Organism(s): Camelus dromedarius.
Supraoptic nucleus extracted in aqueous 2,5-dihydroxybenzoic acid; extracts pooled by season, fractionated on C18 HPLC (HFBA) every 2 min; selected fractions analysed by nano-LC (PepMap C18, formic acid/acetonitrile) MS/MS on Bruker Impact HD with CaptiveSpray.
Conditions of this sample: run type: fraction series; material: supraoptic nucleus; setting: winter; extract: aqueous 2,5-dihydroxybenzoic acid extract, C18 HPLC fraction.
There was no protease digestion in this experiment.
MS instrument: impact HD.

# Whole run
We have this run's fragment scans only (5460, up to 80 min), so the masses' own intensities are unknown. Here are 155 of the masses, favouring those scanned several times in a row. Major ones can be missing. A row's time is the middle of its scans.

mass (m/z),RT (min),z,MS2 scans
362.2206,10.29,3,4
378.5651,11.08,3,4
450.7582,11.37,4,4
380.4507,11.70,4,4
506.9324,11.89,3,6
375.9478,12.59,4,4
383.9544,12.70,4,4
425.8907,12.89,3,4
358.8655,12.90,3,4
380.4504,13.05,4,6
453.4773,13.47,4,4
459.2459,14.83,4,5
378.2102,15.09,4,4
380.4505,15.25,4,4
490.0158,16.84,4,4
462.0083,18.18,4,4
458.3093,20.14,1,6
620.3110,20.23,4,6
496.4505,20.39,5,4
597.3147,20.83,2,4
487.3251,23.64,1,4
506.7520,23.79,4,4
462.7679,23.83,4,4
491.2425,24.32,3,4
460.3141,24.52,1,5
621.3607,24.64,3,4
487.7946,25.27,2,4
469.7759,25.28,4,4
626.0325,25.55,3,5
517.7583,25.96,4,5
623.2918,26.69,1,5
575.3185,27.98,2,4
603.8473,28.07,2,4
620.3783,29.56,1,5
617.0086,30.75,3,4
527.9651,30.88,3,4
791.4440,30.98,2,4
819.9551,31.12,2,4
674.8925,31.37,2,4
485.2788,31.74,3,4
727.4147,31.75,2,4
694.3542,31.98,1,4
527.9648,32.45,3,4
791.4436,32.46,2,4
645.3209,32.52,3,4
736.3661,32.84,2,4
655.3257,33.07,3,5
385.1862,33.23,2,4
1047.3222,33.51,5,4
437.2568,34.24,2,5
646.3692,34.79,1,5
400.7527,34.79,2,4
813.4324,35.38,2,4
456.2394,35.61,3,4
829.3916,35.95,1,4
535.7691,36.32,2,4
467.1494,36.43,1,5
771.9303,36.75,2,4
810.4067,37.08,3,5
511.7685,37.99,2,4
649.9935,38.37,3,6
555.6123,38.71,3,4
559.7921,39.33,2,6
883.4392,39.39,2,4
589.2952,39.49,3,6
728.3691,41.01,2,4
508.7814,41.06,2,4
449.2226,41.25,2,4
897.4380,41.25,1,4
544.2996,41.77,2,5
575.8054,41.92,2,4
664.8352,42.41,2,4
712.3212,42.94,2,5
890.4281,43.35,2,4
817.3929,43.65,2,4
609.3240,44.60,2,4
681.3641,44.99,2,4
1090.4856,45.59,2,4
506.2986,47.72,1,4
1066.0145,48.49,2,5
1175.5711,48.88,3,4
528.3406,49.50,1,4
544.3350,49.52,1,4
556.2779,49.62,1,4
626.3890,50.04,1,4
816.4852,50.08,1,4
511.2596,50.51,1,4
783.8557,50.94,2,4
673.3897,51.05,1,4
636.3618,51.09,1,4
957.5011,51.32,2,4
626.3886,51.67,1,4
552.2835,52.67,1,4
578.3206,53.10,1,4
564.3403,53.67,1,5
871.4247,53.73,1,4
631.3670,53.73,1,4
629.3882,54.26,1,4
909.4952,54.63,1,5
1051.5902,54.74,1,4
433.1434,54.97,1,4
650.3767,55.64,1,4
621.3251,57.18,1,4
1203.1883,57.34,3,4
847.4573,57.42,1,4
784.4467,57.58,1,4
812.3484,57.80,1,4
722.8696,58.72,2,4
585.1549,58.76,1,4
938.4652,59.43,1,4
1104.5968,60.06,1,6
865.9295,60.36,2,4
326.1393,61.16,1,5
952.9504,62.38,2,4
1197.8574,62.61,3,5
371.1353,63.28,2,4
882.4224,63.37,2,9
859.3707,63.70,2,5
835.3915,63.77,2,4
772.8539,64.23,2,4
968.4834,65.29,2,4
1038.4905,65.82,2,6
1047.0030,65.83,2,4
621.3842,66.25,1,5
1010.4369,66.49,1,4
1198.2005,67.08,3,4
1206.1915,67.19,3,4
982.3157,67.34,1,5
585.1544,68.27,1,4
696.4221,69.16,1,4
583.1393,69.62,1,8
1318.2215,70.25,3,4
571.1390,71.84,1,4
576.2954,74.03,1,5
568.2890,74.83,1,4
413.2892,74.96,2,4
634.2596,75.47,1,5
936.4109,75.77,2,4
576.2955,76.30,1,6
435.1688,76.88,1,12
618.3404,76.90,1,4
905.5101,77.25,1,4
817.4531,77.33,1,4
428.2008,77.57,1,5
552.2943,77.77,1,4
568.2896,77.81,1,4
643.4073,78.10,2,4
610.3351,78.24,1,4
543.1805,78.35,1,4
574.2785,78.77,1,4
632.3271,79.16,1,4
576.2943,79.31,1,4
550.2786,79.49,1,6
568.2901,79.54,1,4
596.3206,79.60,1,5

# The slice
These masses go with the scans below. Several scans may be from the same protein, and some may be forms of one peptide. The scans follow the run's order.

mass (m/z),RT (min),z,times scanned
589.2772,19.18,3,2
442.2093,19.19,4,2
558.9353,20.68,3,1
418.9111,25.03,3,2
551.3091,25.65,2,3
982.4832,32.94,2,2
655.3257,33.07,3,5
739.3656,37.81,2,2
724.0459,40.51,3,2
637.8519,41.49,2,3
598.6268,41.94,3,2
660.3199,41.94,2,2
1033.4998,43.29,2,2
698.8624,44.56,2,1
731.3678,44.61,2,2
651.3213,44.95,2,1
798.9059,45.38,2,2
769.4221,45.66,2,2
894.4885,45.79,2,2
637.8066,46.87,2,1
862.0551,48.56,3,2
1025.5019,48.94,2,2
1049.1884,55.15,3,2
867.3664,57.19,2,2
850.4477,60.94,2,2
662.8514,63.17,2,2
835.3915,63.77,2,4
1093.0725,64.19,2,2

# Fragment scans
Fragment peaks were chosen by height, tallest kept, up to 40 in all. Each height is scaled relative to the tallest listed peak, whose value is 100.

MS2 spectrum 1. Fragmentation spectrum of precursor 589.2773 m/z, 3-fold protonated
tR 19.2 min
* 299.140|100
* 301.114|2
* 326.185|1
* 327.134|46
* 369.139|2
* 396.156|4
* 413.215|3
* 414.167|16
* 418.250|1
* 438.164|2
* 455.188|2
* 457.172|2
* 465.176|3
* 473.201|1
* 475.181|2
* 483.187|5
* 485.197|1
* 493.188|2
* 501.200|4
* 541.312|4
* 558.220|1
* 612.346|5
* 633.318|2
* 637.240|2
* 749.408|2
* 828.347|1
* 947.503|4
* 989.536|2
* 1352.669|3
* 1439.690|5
Shortlist:
1) YYSSGSSSPTHAKSAHV, secure
Protein: Claudin-11 (Claudin-11, A0A5N4EK57)
Explained peaks:
299.140  a2+
327.134  b2+
414.167  b3+
1439.690  y15+
612.346  y6+
483.187  b4-H2O+
541.312  y5+
947.503  y9+
501.200  b4+
396.156  b3-H2O+
413.215  y4+
1352.669  y14+
749.408  y7+
633.318  y13++
326.185  y3+
558.220  b5+
473.201  a4+

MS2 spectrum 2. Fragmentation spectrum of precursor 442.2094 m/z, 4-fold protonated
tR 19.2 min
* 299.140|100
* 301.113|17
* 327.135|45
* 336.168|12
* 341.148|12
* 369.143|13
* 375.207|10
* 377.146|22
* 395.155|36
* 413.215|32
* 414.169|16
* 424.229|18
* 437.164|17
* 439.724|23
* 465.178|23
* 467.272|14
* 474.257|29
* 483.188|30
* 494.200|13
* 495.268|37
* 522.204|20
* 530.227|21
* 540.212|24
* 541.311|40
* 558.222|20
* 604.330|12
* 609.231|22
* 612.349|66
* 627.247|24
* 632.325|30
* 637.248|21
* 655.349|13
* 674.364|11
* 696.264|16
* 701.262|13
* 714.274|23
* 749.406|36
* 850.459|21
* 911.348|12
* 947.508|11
The same neutral mass as scan 1, in a different charge state and at about the same time. The peaks in common include scan 1's b2+, b3+, b5+, y4+, y5+, y6+, y7+ and y9+.
Shortlist:
1) YYSSGSSSPTHAKSAHV, secure
Protein: Claudin-11 (Claudin-11, A0A5N4EK57)
Explained peaks:
299.140  a2+
612.349  y6+
327.135  b2+
541.311  y5+
395.155  internal YSSG
749.406  y7+
413.215  y4+
483.188  b4-H2O+
474.257  y9++
540.212  b5-H2O+
627.247  b6-H2O+
714.274  b7-H2O+
530.227  a5+
850.459  y8+
558.222  b5+
424.229  internal HAKS
414.169  b3+
336.168  internal PTH
947.508  y9+
375.207  y7++

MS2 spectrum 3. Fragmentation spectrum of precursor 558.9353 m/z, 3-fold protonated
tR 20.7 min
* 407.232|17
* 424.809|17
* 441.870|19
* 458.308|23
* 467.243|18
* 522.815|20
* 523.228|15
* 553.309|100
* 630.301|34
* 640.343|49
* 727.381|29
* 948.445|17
Shortlist:
1) RFYYSSGSSSPTHAK, probable
Protein: Claudin-11 (Claudin-11, A0A5N4EK57)
Explained peaks:
553.309  y5+
640.343  y6+
630.301  b4+
727.381  y7+
467.243  b3+

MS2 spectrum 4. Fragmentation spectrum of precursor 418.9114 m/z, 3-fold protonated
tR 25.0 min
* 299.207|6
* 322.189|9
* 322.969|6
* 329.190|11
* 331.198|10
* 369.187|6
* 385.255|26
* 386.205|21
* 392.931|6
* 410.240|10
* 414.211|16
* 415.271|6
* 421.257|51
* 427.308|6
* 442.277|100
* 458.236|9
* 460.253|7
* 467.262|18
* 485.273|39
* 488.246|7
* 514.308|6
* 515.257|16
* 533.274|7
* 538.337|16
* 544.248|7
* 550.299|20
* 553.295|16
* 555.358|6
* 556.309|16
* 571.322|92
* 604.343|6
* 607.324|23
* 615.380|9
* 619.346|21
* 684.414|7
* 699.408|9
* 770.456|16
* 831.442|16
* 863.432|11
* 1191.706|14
Shortlist:
1) [+42.0106]-SQKVAKEGPRL, secure
Protein: Myelin-associated oligodendrocyte basic protein (Cadr_000020153, A0A5N4CYS2)
Explained peaks:
442.277  y4+
571.322  y5+
485.273  b4+
385.255  y3+
386.205  b3+
467.262  b4-H2O+
556.309  b5+
770.456  y7+
699.408  y6+
684.414  b6+
299.207  internal KVA

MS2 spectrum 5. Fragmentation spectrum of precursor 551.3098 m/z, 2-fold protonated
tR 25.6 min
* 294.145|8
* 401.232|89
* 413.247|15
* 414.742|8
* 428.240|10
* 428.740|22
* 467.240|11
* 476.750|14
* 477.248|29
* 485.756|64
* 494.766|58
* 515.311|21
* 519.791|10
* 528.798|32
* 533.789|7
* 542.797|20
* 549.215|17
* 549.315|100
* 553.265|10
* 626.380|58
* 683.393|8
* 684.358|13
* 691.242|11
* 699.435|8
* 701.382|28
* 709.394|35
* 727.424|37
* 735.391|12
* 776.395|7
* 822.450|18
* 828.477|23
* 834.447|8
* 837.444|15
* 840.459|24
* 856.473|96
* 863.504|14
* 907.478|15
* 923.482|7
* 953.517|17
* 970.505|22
Shortlist:
1) MIRPKTENL, probable
Protein: Sodium/potassium-transporting ATPase subunit beta (Cadr_000018662, A0A5N4D2V9)
Explained peaks:
856.473  b7+
401.232  b3+
485.756  b8++
626.380  b5+
727.424  b6+
477.248  b8-NH3++
701.382  y6+
840.459  y7-NH3+
828.477  a7+
428.740  b7++
970.505  b8+
542.797  precursor-NH3++
476.750  b8-H2O++
684.358  y6-NH3+
699.435  a6+

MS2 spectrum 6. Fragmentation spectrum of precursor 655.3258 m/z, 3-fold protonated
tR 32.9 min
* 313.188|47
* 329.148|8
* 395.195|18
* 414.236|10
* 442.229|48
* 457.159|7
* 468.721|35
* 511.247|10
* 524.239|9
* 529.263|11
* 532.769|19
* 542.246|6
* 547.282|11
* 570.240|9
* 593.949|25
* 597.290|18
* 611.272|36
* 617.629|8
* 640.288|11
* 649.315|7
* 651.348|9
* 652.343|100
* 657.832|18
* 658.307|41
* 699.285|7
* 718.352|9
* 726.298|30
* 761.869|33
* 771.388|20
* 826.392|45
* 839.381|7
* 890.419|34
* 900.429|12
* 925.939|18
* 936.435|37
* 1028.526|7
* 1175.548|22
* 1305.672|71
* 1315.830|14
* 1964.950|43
Shortlist:
1) IAQESEIEKPIDSETKM[+15.9949], secure
Protein: Amino acid transporter (Cadr_000004080, A0A5N4ECJ4)
Explained peaks:
442.229  b4+
313.188  b3+
826.392  y14++
658.307  b6+
936.435  y8+
611.272  y5+
468.721  y8++
890.419  y15++
761.869  y13++
726.298  y6+
593.949  y15+++
771.388  b7+
532.769  y9++
395.195  y3+
925.939  y16++
597.290  y10++
900.429  b8+
529.263  b5+
640.288  b6-H2O+
511.247  b5-H2O+
414.236  a4+
718.352  y12++
524.239  y4+
617.629  y16+++
329.148  internal AQE
1028.526  b9+
839.381  y7+
649.315  precursor-H2O+++
542.246  internal PIDSE

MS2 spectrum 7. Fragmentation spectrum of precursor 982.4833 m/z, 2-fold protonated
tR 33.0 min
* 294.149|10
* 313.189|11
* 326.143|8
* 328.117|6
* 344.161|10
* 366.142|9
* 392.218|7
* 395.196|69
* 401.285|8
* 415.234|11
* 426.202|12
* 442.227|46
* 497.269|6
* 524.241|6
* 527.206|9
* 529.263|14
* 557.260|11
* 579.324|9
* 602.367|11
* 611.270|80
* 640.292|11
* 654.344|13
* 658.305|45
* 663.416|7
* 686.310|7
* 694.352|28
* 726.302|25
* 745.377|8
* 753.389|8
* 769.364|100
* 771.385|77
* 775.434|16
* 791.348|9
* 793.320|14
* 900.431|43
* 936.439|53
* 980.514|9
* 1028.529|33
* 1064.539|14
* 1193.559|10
The same neutral mass as scan 6, in a different charge state and at about the same time. The peaks in common include that scan's b7+, b8+, b9+, y3+, y4+, y5+, y6+ and y8+.
Shortlist:
1) IAQESEIEKPIDSETKM[+15.9949], secure
Protein: Amino acid transporter (Cadr_000004080, A0A5N4ECJ4)
Explained peaks:
611.270  y5+
771.385  b7+
395.196  y3+
936.439  y8+
442.227  b4+
658.305  b6+
900.431  b8+
1028.529  b9+
726.302  y6+
1064.539  y9+
529.263  b5+
313.189  b3+
640.292  b6-H2O+
294.149  y2+
1193.559  y10+
753.389  b7-H2O+
524.241  y4+

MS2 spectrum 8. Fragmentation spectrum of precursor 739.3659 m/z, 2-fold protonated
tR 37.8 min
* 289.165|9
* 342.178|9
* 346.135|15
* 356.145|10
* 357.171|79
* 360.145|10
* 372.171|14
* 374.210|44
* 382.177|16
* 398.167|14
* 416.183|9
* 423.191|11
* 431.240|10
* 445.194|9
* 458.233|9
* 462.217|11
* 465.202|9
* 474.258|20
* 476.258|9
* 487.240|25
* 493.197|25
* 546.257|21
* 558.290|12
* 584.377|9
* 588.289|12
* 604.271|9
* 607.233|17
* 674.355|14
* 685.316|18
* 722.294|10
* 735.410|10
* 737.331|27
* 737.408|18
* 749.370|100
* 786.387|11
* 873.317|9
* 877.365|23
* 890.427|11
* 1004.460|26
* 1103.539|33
Shortlist:
1) ILM[+15.9949]GDKSENVQDL, secure
Protein: Heat shock 70 kDa protein 1B (Cadr_000021918, A0A5N4CS57)
Explained peaks:
357.171  y3-H2O+
374.210  b3+
1103.539  b10+
1004.460  b9+
546.257  b5+
474.258  y4+
674.355  b6+
588.289  y5+
890.427  b8+
431.240  b4+
342.178  internal NVQ
458.233  y8-NH3++

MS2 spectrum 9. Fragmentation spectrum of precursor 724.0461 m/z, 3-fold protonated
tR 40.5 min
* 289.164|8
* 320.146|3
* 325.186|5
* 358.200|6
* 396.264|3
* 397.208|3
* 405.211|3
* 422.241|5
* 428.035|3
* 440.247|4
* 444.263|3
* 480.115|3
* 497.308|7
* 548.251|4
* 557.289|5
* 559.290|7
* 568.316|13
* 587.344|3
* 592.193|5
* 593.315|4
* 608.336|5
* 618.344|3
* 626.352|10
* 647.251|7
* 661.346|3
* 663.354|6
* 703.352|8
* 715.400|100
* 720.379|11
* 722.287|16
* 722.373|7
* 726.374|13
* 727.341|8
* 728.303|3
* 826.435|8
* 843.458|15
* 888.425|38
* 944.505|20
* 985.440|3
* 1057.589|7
Shortlist:
1) LKMADSGGQPQLTQPGKLTEA, secure
Protein: Protein NDRG2 (Cadr_000005658, A0A5N4E3J5)
Explained peaks:
715.400  y7+
888.425  b9+
944.505  y9+
843.458  y8+
626.352  internal PGKLTE
826.435  y8-NH3+
703.352  b7+
497.308  internal PGKLT
559.290  b5+
1057.589  y10+
358.200  y7++
440.247  internal PQLT
396.264  internal PGKL
618.344  y6+
320.146  y3+
444.263  b4+

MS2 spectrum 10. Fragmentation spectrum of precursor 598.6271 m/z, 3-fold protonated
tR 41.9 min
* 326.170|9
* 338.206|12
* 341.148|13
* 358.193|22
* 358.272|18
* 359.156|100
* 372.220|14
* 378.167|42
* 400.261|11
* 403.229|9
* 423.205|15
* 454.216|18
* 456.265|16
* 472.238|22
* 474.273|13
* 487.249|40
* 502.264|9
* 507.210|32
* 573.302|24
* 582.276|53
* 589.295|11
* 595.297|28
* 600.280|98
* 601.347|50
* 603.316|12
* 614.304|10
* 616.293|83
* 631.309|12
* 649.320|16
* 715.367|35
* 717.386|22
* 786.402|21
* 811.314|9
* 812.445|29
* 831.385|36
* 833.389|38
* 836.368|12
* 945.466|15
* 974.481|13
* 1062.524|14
Shortlist: unassigned

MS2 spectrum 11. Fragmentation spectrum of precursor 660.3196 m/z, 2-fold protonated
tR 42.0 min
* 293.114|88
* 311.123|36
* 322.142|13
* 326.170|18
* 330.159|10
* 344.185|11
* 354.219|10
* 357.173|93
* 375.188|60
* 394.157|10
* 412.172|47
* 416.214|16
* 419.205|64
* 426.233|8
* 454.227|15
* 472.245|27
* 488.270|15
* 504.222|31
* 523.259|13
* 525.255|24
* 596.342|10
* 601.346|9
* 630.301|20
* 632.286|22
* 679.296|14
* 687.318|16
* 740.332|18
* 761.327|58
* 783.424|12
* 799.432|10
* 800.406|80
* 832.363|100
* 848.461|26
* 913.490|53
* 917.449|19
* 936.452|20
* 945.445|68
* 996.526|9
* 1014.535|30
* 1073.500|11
Shortlist:
1) RMTDQEAIQDL, secure
Protein: Nucleophosmin (Cadr_000025740, A0A5N4CL60)
Explained peaks:
832.363  b7+
357.173  y3-H2O+
945.445  b8+
375.188  y3+
761.327  b6+
504.222  b4+
632.286  b5+
917.449  a8+
488.270  y4+
1073.500  b9+

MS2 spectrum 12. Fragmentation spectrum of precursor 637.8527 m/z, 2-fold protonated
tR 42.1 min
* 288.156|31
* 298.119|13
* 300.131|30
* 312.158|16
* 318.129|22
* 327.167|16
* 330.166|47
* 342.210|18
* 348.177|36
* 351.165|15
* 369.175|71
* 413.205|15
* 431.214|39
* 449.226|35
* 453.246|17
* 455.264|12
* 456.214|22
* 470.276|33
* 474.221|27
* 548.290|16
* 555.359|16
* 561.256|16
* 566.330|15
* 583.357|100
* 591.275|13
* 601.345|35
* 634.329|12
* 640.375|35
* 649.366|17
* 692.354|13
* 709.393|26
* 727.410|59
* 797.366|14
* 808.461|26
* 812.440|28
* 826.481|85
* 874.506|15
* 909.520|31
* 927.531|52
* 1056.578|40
Shortlist:
1) KVNQIGSVTESL, uncertain
2) KVNQIGSVTESI, uncertain
I/L variants: identical fragment masses.
Protein: Enolase (Cadr_000013178, A0A5N4DC45)
Explained peaks (best match):
583.357  b5+
826.481  b8+
727.410  b7+
927.531  b9+
330.166  y3-H2O+
1056.578  b10+
431.214  y4-H2O+
348.177  y3+
449.226  y4+
640.375  b6+
470.276  b4+
288.156  internal SVT
909.520  b9-H2O+
709.393  b7-H2O+
808.461  b8-H2O+
318.129  internal TES
342.210  b3+
453.246  b4-NH3+
548.290  y5+
555.359  a5+
566.330  b5-NH3+
692.354  y7+
455.264  b9-H2O++

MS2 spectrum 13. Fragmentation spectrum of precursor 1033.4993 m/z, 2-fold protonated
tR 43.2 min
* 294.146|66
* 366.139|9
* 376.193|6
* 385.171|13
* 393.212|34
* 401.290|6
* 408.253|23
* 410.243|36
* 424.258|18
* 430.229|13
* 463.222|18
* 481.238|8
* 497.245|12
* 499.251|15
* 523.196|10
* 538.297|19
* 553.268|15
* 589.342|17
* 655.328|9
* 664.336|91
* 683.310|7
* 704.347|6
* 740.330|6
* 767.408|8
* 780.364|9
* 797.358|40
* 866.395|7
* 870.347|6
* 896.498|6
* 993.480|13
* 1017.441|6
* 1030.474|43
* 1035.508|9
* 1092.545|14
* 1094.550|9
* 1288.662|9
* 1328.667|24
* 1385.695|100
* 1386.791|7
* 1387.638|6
Shortlist:
1) PALQGAQTKM[+15.9949]SASDPNSSIF, probable
Protein: Tryptophan--tRNA ligase, cytoplasmic (Cadr_000006467, A0A5N4E4U2)
Explained peaks:
664.336  y6+
410.243  b4+
393.212  b4-NH3+
538.297  b6+
499.251  internal PNSSI
767.408  b8+
866.395  y8+

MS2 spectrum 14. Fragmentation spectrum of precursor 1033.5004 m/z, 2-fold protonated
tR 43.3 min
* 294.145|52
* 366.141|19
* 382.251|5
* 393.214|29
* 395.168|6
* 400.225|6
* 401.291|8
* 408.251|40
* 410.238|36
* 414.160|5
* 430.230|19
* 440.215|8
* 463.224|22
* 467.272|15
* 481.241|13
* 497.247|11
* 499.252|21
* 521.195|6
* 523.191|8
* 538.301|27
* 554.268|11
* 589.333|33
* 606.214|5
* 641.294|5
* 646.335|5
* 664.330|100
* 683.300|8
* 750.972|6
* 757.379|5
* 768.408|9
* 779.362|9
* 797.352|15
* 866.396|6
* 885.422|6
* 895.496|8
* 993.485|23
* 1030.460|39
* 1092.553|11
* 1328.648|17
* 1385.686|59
The same precursor as scan 13 and at about the same time. The peaks in common include scan 13's b4+, b6+, y6+ and y8+.
Shortlist:
1) PALQGAQTKM[+15.9949]SASDPNSSIF, probable
Protein: Tryptophan--tRNA ligase, cytoplasmic (Cadr_000006467, A0A5N4E4U2)
Explained peaks:
664.330  y6+
410.238  b4+
393.214  b4-NH3+
538.301  b6+
499.252  internal PNSSI
779.362  y7+
895.496  b9+
885.422  b18-H2O++
866.396  y8+
641.294  y12-H2O++
414.160  internal SDPN

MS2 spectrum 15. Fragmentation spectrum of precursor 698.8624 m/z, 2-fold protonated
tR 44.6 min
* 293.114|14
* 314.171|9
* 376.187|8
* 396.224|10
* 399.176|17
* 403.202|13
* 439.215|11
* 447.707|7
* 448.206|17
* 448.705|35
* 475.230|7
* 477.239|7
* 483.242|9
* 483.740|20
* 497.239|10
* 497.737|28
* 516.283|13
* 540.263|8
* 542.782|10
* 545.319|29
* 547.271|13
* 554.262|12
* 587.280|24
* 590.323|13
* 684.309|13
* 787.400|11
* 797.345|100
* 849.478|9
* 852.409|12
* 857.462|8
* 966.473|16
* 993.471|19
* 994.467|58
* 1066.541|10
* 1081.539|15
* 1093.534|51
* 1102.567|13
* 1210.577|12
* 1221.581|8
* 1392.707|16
Shortlist:
1) FRAAVPSGASTGIY, probable
Protein: Enolase (Cadr_000013178, A0A5N4DC45)
Explained peaks:
545.319  b5+
1102.567  b12+
852.409  y9+
542.782  b12-H2O++
540.263  y5+
857.462  b9+

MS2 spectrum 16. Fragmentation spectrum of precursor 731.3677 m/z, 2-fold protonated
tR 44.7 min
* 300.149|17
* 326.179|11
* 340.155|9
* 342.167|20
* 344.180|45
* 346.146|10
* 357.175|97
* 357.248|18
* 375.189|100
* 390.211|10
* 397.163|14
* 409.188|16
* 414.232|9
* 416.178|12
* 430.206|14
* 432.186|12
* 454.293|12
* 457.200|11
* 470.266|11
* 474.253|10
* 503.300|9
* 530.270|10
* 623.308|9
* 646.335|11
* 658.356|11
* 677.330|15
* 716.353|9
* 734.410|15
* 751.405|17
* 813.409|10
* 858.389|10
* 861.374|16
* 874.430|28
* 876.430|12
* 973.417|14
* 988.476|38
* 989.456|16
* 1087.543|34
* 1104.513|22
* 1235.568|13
Against scan 8, the neutral mass is about 16.00 Da lighter. Shared peaks include scan 8's y4+. Moved by the same mass: that scan's b5+ to 530.270, b6+ to 658.356, b8+ to 874.430, b9+ to 988.476, b10+ to 1087.543.
Shortlist:
1) ILMGDKSENVQDL, secure
Protein: Heat shock 70 kDa protein 1B (Cadr_000021918, A0A5N4CS57)
Explained peaks:
375.189  y3+
357.175  y3-H2O+
988.476  b9+
1087.543  b10+
874.430  b8+
1104.513  y10+
1235.568  y11+
658.356  b6+
457.200  internal NVQD
474.253  y4+
530.270  b5+

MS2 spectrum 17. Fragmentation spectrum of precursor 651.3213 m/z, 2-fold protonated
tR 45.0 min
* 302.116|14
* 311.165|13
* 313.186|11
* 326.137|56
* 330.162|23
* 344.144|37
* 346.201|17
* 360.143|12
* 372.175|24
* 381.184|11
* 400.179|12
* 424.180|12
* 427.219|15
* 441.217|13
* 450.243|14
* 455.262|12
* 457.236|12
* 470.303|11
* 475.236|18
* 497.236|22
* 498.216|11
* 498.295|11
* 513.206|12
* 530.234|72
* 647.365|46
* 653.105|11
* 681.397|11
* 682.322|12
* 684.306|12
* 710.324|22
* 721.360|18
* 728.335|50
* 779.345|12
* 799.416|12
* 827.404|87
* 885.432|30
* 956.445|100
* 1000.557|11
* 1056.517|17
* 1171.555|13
Shortlist:
1) DSRGNPTVEVDL, probable
Protein: Enolase (Cadr_000013178, A0A5N4DC45)
Explained peaks:
956.445  b9+
827.404  b8+
530.234  b5+
326.137  internal EVD-H2O
728.335  b7+
344.144  internal EVD
710.324  b7-H2O+
346.201  y3+
427.219  internal PTVE
513.206  b5-NH3+
457.236  y4-H2O+

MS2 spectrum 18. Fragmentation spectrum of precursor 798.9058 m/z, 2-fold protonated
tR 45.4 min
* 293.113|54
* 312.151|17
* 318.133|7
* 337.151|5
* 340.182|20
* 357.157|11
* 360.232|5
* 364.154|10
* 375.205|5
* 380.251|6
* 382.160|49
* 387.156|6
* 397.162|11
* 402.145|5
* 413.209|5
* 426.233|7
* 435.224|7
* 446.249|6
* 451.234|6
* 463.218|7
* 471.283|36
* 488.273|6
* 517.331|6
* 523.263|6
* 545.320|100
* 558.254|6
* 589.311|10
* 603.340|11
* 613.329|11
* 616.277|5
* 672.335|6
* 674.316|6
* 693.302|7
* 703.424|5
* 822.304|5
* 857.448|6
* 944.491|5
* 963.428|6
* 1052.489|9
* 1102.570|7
Against scan 15, the neutral mass is about 200.09 Da heavier. Shared peaks include that scan's b5+, b9+ and b12+. Shifted by that mass: that scan's y9+ to 1052.489 (y11+ here).
Shortlist:
1) FRAAVPSGASTGIYEA, probable
Protein: Enolase (Cadr_000013178, A0A5N4DC45)
Explained peaks:
545.320  b5+
382.160  y3+
364.154  y3-H2O+
1052.489  y11+
435.224  internal TGIY
1102.570  b12+
463.218  internal GIYE
446.249  b4+
857.448  b9+
944.491  b10+

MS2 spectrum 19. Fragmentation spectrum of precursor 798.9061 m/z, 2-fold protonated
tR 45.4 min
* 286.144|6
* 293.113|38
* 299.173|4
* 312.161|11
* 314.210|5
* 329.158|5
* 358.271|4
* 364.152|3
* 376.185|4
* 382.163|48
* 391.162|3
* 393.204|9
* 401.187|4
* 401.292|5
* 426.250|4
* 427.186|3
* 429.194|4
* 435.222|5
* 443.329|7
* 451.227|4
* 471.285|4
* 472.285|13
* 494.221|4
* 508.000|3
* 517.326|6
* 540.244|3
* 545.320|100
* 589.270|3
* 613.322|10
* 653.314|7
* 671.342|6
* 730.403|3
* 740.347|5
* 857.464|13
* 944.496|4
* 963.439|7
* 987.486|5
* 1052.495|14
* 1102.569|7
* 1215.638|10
Same precursor as scan 18 and at about the same time. Shared peaks include that scan's b5+, b9+, b10+, b12+, y3+ and y11+.
Shortlist:
1) FRAAVPSGASTGIYEA, probable
Protein: Enolase (Cadr_000013178, A0A5N4DC45)
Explained peaks:
545.320  b5+
382.163  y3+
293.113  internal YE
1052.495  y11+
857.464  b9+
653.314  y6+
1102.569  b12+
517.326  a5+
740.347  y7+
435.222  internal TGIY
944.496  b10+
364.152  y3-H2O+

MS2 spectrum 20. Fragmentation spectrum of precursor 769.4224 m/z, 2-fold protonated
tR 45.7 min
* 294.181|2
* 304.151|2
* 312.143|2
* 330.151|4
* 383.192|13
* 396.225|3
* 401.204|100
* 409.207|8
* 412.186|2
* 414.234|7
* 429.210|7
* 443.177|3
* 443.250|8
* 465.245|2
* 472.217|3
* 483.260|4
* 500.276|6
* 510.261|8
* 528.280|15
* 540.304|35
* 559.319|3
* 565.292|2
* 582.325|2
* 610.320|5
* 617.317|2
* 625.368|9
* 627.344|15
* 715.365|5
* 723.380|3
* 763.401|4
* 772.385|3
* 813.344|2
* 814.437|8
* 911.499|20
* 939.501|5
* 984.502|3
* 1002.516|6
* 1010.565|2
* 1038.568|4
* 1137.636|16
Shortlist:
1) VVNTNVPRASVPDGL, secure
Protein: Macrophage migration inhibitory factor (Cadr_000028313, A0A5N4C8Q5)
Explained peaks:
401.204  y4+
911.499  y9+
1137.636  b11+
528.280  b5+
627.344  b6+
383.192  y4-H2O+
510.261  b5-H2O+
814.437  y8+
414.234  b4+
429.210  internal VNTN
500.276  y5+
610.320  b6-NH3+
1038.568  b10+
396.225  b4-H2O+
304.151  y3+
1010.565  y10+

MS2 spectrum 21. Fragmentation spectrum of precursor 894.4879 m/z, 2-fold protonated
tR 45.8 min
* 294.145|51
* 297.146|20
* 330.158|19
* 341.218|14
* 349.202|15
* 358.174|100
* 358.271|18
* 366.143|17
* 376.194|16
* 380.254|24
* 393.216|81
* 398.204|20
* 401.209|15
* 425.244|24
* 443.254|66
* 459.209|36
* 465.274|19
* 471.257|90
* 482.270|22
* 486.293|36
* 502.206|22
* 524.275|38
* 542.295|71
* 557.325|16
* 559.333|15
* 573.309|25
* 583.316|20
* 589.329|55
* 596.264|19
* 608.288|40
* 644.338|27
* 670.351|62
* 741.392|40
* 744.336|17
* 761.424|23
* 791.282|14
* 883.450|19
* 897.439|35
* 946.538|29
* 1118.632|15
Shortlist:
1) TQQLAQATGKPAQYIAV, secure
Protein: Macrophage migration inhibitory factor (Cadr_000028313, A0A5N4C8Q5)
Explained peaks:
358.174  b3+
471.257  b4+
542.295  b5+
670.351  b6+
589.329  b12-H2O++
741.392  b7+
946.538  y9+
573.309  internal PAQYI
761.424  y7+
465.274  y4+
1118.632  y11+

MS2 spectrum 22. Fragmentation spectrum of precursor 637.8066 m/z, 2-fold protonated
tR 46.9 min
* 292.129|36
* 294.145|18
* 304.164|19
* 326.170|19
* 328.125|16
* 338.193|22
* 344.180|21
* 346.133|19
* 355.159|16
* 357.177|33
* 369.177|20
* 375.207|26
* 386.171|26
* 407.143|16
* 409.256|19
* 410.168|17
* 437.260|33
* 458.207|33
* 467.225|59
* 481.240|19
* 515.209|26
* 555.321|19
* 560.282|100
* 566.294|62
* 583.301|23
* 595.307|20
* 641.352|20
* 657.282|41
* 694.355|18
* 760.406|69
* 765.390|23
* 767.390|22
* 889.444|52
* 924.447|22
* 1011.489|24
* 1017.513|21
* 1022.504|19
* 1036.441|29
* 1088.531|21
Shortlist:
1) DAAQESIHVASF, secure
Protein: spleen exonuclease (Cadr_000006545, A0A5N4E342)
Explained peaks:
560.282  y5+
760.406  y7+
467.225  b9-H2O++
889.444  y8+
386.171  b4+
515.209  b5+
1088.531  y10+
1017.513  y9+
1022.504  b10+

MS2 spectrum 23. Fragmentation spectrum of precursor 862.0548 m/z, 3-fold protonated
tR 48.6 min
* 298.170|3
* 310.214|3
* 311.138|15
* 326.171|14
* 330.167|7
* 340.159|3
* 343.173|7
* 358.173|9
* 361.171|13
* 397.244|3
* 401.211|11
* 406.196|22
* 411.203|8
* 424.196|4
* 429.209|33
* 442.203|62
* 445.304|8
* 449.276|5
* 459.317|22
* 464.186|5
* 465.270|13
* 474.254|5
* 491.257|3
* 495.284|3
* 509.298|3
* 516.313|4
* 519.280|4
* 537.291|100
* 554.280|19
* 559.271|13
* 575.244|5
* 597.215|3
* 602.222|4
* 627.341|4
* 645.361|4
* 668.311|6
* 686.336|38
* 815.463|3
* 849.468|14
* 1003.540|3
Shortlist:
1) DSKAPKPEDIDEEDDDVPDLVEN, uncertain
Protein: Transcription factor BTF3 (Cadr_000013908, A0A5N4DBM7), if the peptide is right
Explained peaks:
686.336  y6+
361.171  y3+
474.254  y4+
627.341  b6+

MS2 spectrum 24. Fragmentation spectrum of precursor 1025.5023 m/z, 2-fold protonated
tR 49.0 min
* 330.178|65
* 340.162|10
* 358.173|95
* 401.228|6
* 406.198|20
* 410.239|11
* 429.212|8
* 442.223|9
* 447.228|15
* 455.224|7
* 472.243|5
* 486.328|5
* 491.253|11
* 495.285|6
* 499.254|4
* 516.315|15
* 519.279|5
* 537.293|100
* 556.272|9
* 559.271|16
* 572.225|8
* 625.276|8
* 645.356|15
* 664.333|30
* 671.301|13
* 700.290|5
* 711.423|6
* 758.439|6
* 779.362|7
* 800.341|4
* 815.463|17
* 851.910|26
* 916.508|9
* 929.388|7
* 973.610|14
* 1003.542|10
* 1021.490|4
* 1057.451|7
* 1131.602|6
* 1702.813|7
Against scan 14, this peptide measures about 16.00 Da lighter. The peaks in common include that scan's b4+, y6+ and y7+.
Shortlist:
1) PALQGAQTKMSASDPNSSIF, uncertain
Protein: Tryptophan--tRNA ligase, cytoplasmic (Cadr_000006467, A0A5N4E4U2), if the peptide is right
Explained peaks:
664.333  y6+
410.239  b4+
779.362  y7+

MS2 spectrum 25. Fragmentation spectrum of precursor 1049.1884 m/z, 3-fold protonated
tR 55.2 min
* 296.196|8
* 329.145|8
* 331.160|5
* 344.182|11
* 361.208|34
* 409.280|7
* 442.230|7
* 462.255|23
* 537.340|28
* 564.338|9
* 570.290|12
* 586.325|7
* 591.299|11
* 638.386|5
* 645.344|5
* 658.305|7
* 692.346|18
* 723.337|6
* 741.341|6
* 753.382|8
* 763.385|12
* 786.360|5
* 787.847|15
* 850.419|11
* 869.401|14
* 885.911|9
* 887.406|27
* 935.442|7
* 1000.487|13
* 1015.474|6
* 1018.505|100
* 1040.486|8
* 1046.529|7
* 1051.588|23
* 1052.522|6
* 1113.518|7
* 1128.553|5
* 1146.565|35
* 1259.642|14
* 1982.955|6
Shortlist: no confident match

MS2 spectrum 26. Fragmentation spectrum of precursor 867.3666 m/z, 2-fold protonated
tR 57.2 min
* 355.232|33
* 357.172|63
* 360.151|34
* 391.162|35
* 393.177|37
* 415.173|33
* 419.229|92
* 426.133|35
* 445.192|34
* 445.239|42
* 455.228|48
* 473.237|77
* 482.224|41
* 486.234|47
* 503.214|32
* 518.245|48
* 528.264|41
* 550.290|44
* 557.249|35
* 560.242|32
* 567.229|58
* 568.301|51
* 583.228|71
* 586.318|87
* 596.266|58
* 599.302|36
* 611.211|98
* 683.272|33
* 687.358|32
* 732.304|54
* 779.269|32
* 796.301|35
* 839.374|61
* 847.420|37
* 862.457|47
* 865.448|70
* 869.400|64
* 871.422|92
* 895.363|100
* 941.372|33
Shortlist:
1) YDM[+15.9949]NAANVGWNGSTFA, probable
Protein: Macrophage migration inhibitory factor (Cadr_000028313, A0A5N4C8Q5)
Explained peaks:
895.363  b8+
611.211  b5+
839.374  y8+
596.266  y6+
482.224  y5+
393.177  internal GSTF
796.301  b7+
426.133  b3+
360.151  internal NGST
415.173  internal GWNG
779.269  b7-NH3+

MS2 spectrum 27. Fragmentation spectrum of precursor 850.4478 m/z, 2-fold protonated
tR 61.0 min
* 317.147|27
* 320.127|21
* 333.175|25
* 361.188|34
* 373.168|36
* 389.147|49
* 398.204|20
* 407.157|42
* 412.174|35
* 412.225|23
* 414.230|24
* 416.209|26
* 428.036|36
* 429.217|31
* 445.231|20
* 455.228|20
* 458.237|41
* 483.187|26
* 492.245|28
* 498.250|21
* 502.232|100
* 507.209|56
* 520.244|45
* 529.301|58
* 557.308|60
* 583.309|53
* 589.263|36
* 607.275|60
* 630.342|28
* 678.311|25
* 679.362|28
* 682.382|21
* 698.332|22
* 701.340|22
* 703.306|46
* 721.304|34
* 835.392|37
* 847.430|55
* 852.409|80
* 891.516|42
Shortlist:
1) TAAADTAVANAITPAAASL, uncertain
Protein: Drebrin (Drebrin, A0A5N4CLI5), if the peptide is right
Explained peaks:
529.301  y6+
630.342  y7+
414.230  y5-H2O+
701.340  b8+

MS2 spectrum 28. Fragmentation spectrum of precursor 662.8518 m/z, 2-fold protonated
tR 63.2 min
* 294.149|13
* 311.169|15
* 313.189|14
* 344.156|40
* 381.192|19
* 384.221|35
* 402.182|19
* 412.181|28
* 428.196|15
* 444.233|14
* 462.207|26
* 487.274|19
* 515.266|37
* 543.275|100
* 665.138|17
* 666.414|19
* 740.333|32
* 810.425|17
Shortlist:
1) AAAMGLPAVPGEQL, uncertain
Protein: Isoaspartyl peptidase/L-asparaginase (Cadr_000014338, A0A5N4DPJ3), if the peptide is right
Explained peaks:
543.275  y5+
515.266  b6+
412.181  internal PGEQ
402.182  b5+
810.425  y8+

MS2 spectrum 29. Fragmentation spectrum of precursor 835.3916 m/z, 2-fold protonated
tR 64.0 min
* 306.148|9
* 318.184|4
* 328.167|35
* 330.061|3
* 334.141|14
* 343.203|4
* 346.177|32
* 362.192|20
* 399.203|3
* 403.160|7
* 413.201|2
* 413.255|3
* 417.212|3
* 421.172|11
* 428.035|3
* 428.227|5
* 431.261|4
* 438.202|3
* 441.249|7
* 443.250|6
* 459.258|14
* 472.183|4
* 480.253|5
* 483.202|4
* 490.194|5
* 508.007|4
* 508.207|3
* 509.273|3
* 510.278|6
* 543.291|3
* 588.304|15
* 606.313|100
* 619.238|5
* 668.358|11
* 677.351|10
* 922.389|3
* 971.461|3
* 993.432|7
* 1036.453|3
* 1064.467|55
Shortlist:
1) [+42.0106]-SGFSSEERAAPFTLE, secure
Protein: inorganic diphosphatase (Cadr_000009147, A0A5N4DI64)
Explained peaks:
606.313  y5+
1064.467  b10+
328.167  internal PFT-H2O
346.177  internal PFT
362.192  y3+
588.304  y5-H2O+
459.258  internal PFTL
334.141  b3+
421.172  b4+
677.351  y6+
306.148  a3+
993.432  b9+
403.160  b4-H2O+
428.227  internal ERAA
619.238  b6-H2O+
490.194  b5-H2O+
922.389  b8+
417.212  internal APFT
508.207  b5+

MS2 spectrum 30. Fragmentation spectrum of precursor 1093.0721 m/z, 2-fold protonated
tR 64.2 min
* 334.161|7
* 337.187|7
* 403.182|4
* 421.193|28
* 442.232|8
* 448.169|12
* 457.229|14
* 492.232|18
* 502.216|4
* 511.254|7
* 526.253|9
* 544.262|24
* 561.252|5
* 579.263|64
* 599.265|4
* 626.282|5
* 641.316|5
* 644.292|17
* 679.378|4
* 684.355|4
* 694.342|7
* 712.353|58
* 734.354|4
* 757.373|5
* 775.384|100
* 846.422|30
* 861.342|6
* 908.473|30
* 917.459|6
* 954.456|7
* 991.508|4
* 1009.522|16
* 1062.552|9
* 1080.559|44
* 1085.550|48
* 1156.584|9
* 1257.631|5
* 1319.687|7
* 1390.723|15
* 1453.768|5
Shortlist:
1) HGRRASSDSLKSINLAASVES, uncertain
Protein: Piezo-type mechanosensitive ion channel component 2 (Cadr_000028633, A0A5N4CH33), if the peptide is right
Explained peaks:
421.193  y4+
492.232  y5+
954.456  b9+
334.161  y3+
403.182  y4-H2O+

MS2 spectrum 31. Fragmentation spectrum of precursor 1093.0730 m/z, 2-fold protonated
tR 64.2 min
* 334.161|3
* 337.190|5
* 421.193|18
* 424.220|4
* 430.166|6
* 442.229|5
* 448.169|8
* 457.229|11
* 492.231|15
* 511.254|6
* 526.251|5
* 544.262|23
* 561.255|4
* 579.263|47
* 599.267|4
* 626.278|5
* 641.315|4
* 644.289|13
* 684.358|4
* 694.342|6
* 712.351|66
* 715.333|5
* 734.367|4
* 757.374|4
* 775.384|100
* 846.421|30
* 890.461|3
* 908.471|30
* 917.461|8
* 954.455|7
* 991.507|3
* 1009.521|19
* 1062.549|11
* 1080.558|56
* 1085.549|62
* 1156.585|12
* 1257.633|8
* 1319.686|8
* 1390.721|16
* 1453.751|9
Shortlist:
1) HGRRASSDSLKSINLAASVES, uncertain
Protein: Piezo-type mechanosensitive ion channel component 2 (Cadr_000028633, A0A5N4CH33), if the peptide is right
Explained peaks:
421.193  y4+
492.231  y5+
954.455  b9+
734.367  b7-H2O+
334.161  y3+

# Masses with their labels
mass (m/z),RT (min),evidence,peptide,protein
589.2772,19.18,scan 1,YYSSGSSSPTHAKSAHV,Claudin-11
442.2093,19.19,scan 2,YYSSGSSSPTHAKSAHV,Claudin-11
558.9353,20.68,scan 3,RFYYSSGSSSPTHAK,Claudin-11
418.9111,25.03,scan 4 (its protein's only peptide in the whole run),[+42.0106]-SQKVAKEGPRL,Myelin-associated oligodendrocyte basic protein (A0A5N4CYS2) (rests on one peptide)
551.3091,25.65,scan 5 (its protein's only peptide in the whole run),MIRPKTENL,Sodium/potassium-transporting ATPase subunit beta (A0A5N4D2V9) (rests on one peptide)
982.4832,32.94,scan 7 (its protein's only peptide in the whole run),IAQESEIEKPIDSETKM[+15.9949],Amino acid transporter (A0A5N4ECJ4) (rests on one peptide)
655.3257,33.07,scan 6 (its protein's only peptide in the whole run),IAQESEIEKPIDSETKM[+15.9949],Amino acid transporter (A0A5N4ECJ4) (rests on one peptide)
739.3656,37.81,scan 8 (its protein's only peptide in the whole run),ILM[+15.9949]GDKSENVQDL,Heat shock 70 kDa protein 1B (A0A5N4CS57) (rests on one peptide)
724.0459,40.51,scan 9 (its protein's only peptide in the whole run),LKMADSGGQPQLTQPGKLTEA,Protein NDRG2 (A0A5N4E3J5) (rests on one peptide)
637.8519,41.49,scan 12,KVNQIGSVTESL (I or L uncertain),Enolase (A0A5N4DC45)
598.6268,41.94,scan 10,no label,-
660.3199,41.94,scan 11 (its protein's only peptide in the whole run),RMTDQEAIQDL,Nucleophosmin (A0A5N4CL60) (rests on one peptide)
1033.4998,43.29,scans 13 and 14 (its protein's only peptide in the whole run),PALQGAQTKM[+15.9949]SASDPNSSIF,"Tryptophan--tRNA ligase, cytoplasmic (A0A5N4E4U2) (rests on one peptide)"
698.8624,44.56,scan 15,FRAAVPSGASTGIY,Enolase (A0A5N4DC45)
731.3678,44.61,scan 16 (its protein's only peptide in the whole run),ILMGDKSENVQDL,Heat shock 70 kDa protein 1B (A0A5N4CS57) (rests on one peptide)
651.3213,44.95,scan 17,DSRGNPTVEVDL,Enolase (A0A5N4DC45)
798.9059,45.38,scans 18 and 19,FRAAVPSGASTGIYEA,Enolase (A0A5N4DC45)
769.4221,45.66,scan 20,VVNTNVPRASVPDGL,Macrophage migration inhibitory factor (A0A5N4C8Q5)
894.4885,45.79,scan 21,TQQLAQATGKPAQYIAV,Macrophage migration inhibitory factor (A0A5N4C8Q5)
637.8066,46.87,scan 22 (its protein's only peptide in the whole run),DAAQESIHVASF,spleen exonuclease (A0A5N4E342) (rests on one peptide)
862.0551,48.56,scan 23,DSKAPKPEDIDEEDDDVPDLVEN (uncertain),"Transcription factor BTF3 (A0A5N4DBM7), if the peptide is right"
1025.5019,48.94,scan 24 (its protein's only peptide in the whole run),PALQGAQTKMSASDPNSSIF (uncertain),"Tryptophan--tRNA ligase, cytoplasmic (A0A5N4E4U2), if the peptide is right (rests on one peptide)"
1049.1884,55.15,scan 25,no label,-
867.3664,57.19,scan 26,YDM[+15.9949]NAANVGWNGSTFA,Macrophage migration inhibitory factor (A0A5N4C8Q5)
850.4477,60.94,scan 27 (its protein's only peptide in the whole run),TAAADTAVANAITPAAASL (uncertain),"Drebrin, if the peptide is right (rests on one peptide)"
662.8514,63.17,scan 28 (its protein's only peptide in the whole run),AAAMGLPAVPGEQL (uncertain),"Isoaspartyl peptidase/L-asparaginase (A0A5N4DPJ3), if the peptide is right (rests on one peptide)"
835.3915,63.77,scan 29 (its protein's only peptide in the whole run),[+42.0106]-SGFSSEERAAPFTLE,inorganic diphosphatase (A0A5N4DI64) (rests on one peptide)
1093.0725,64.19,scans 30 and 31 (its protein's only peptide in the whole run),HGRRASSDSLKSINLAASVES (uncertain),"Piezo-type mechanosensitive ion channel component 2 (A0A5N4CH33), if the peptide is right (rests on one peptide)"

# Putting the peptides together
- Scans 1, 2 and 3: 2 peptides of Claudin-11 (Claudin-11, A0A5N4EK57). These scans cover residues 266-284 of its 284 residues.
- Scans 12, 15, 17, 18 and 19: 4 peptides of Enolase (Cadr_000013178, A0A5N4DC45). These scans cover residues 23-34, 41-56 and 353-364 of its 444 residues.
- Scans 20, 21 and 26: 3 peptides of Macrophage migration inhibitory factor (Cadr_000028313, A0A5N4C8Q5). These scans cover residues 5-19, 24-40 and 100-115 of its 115 residues.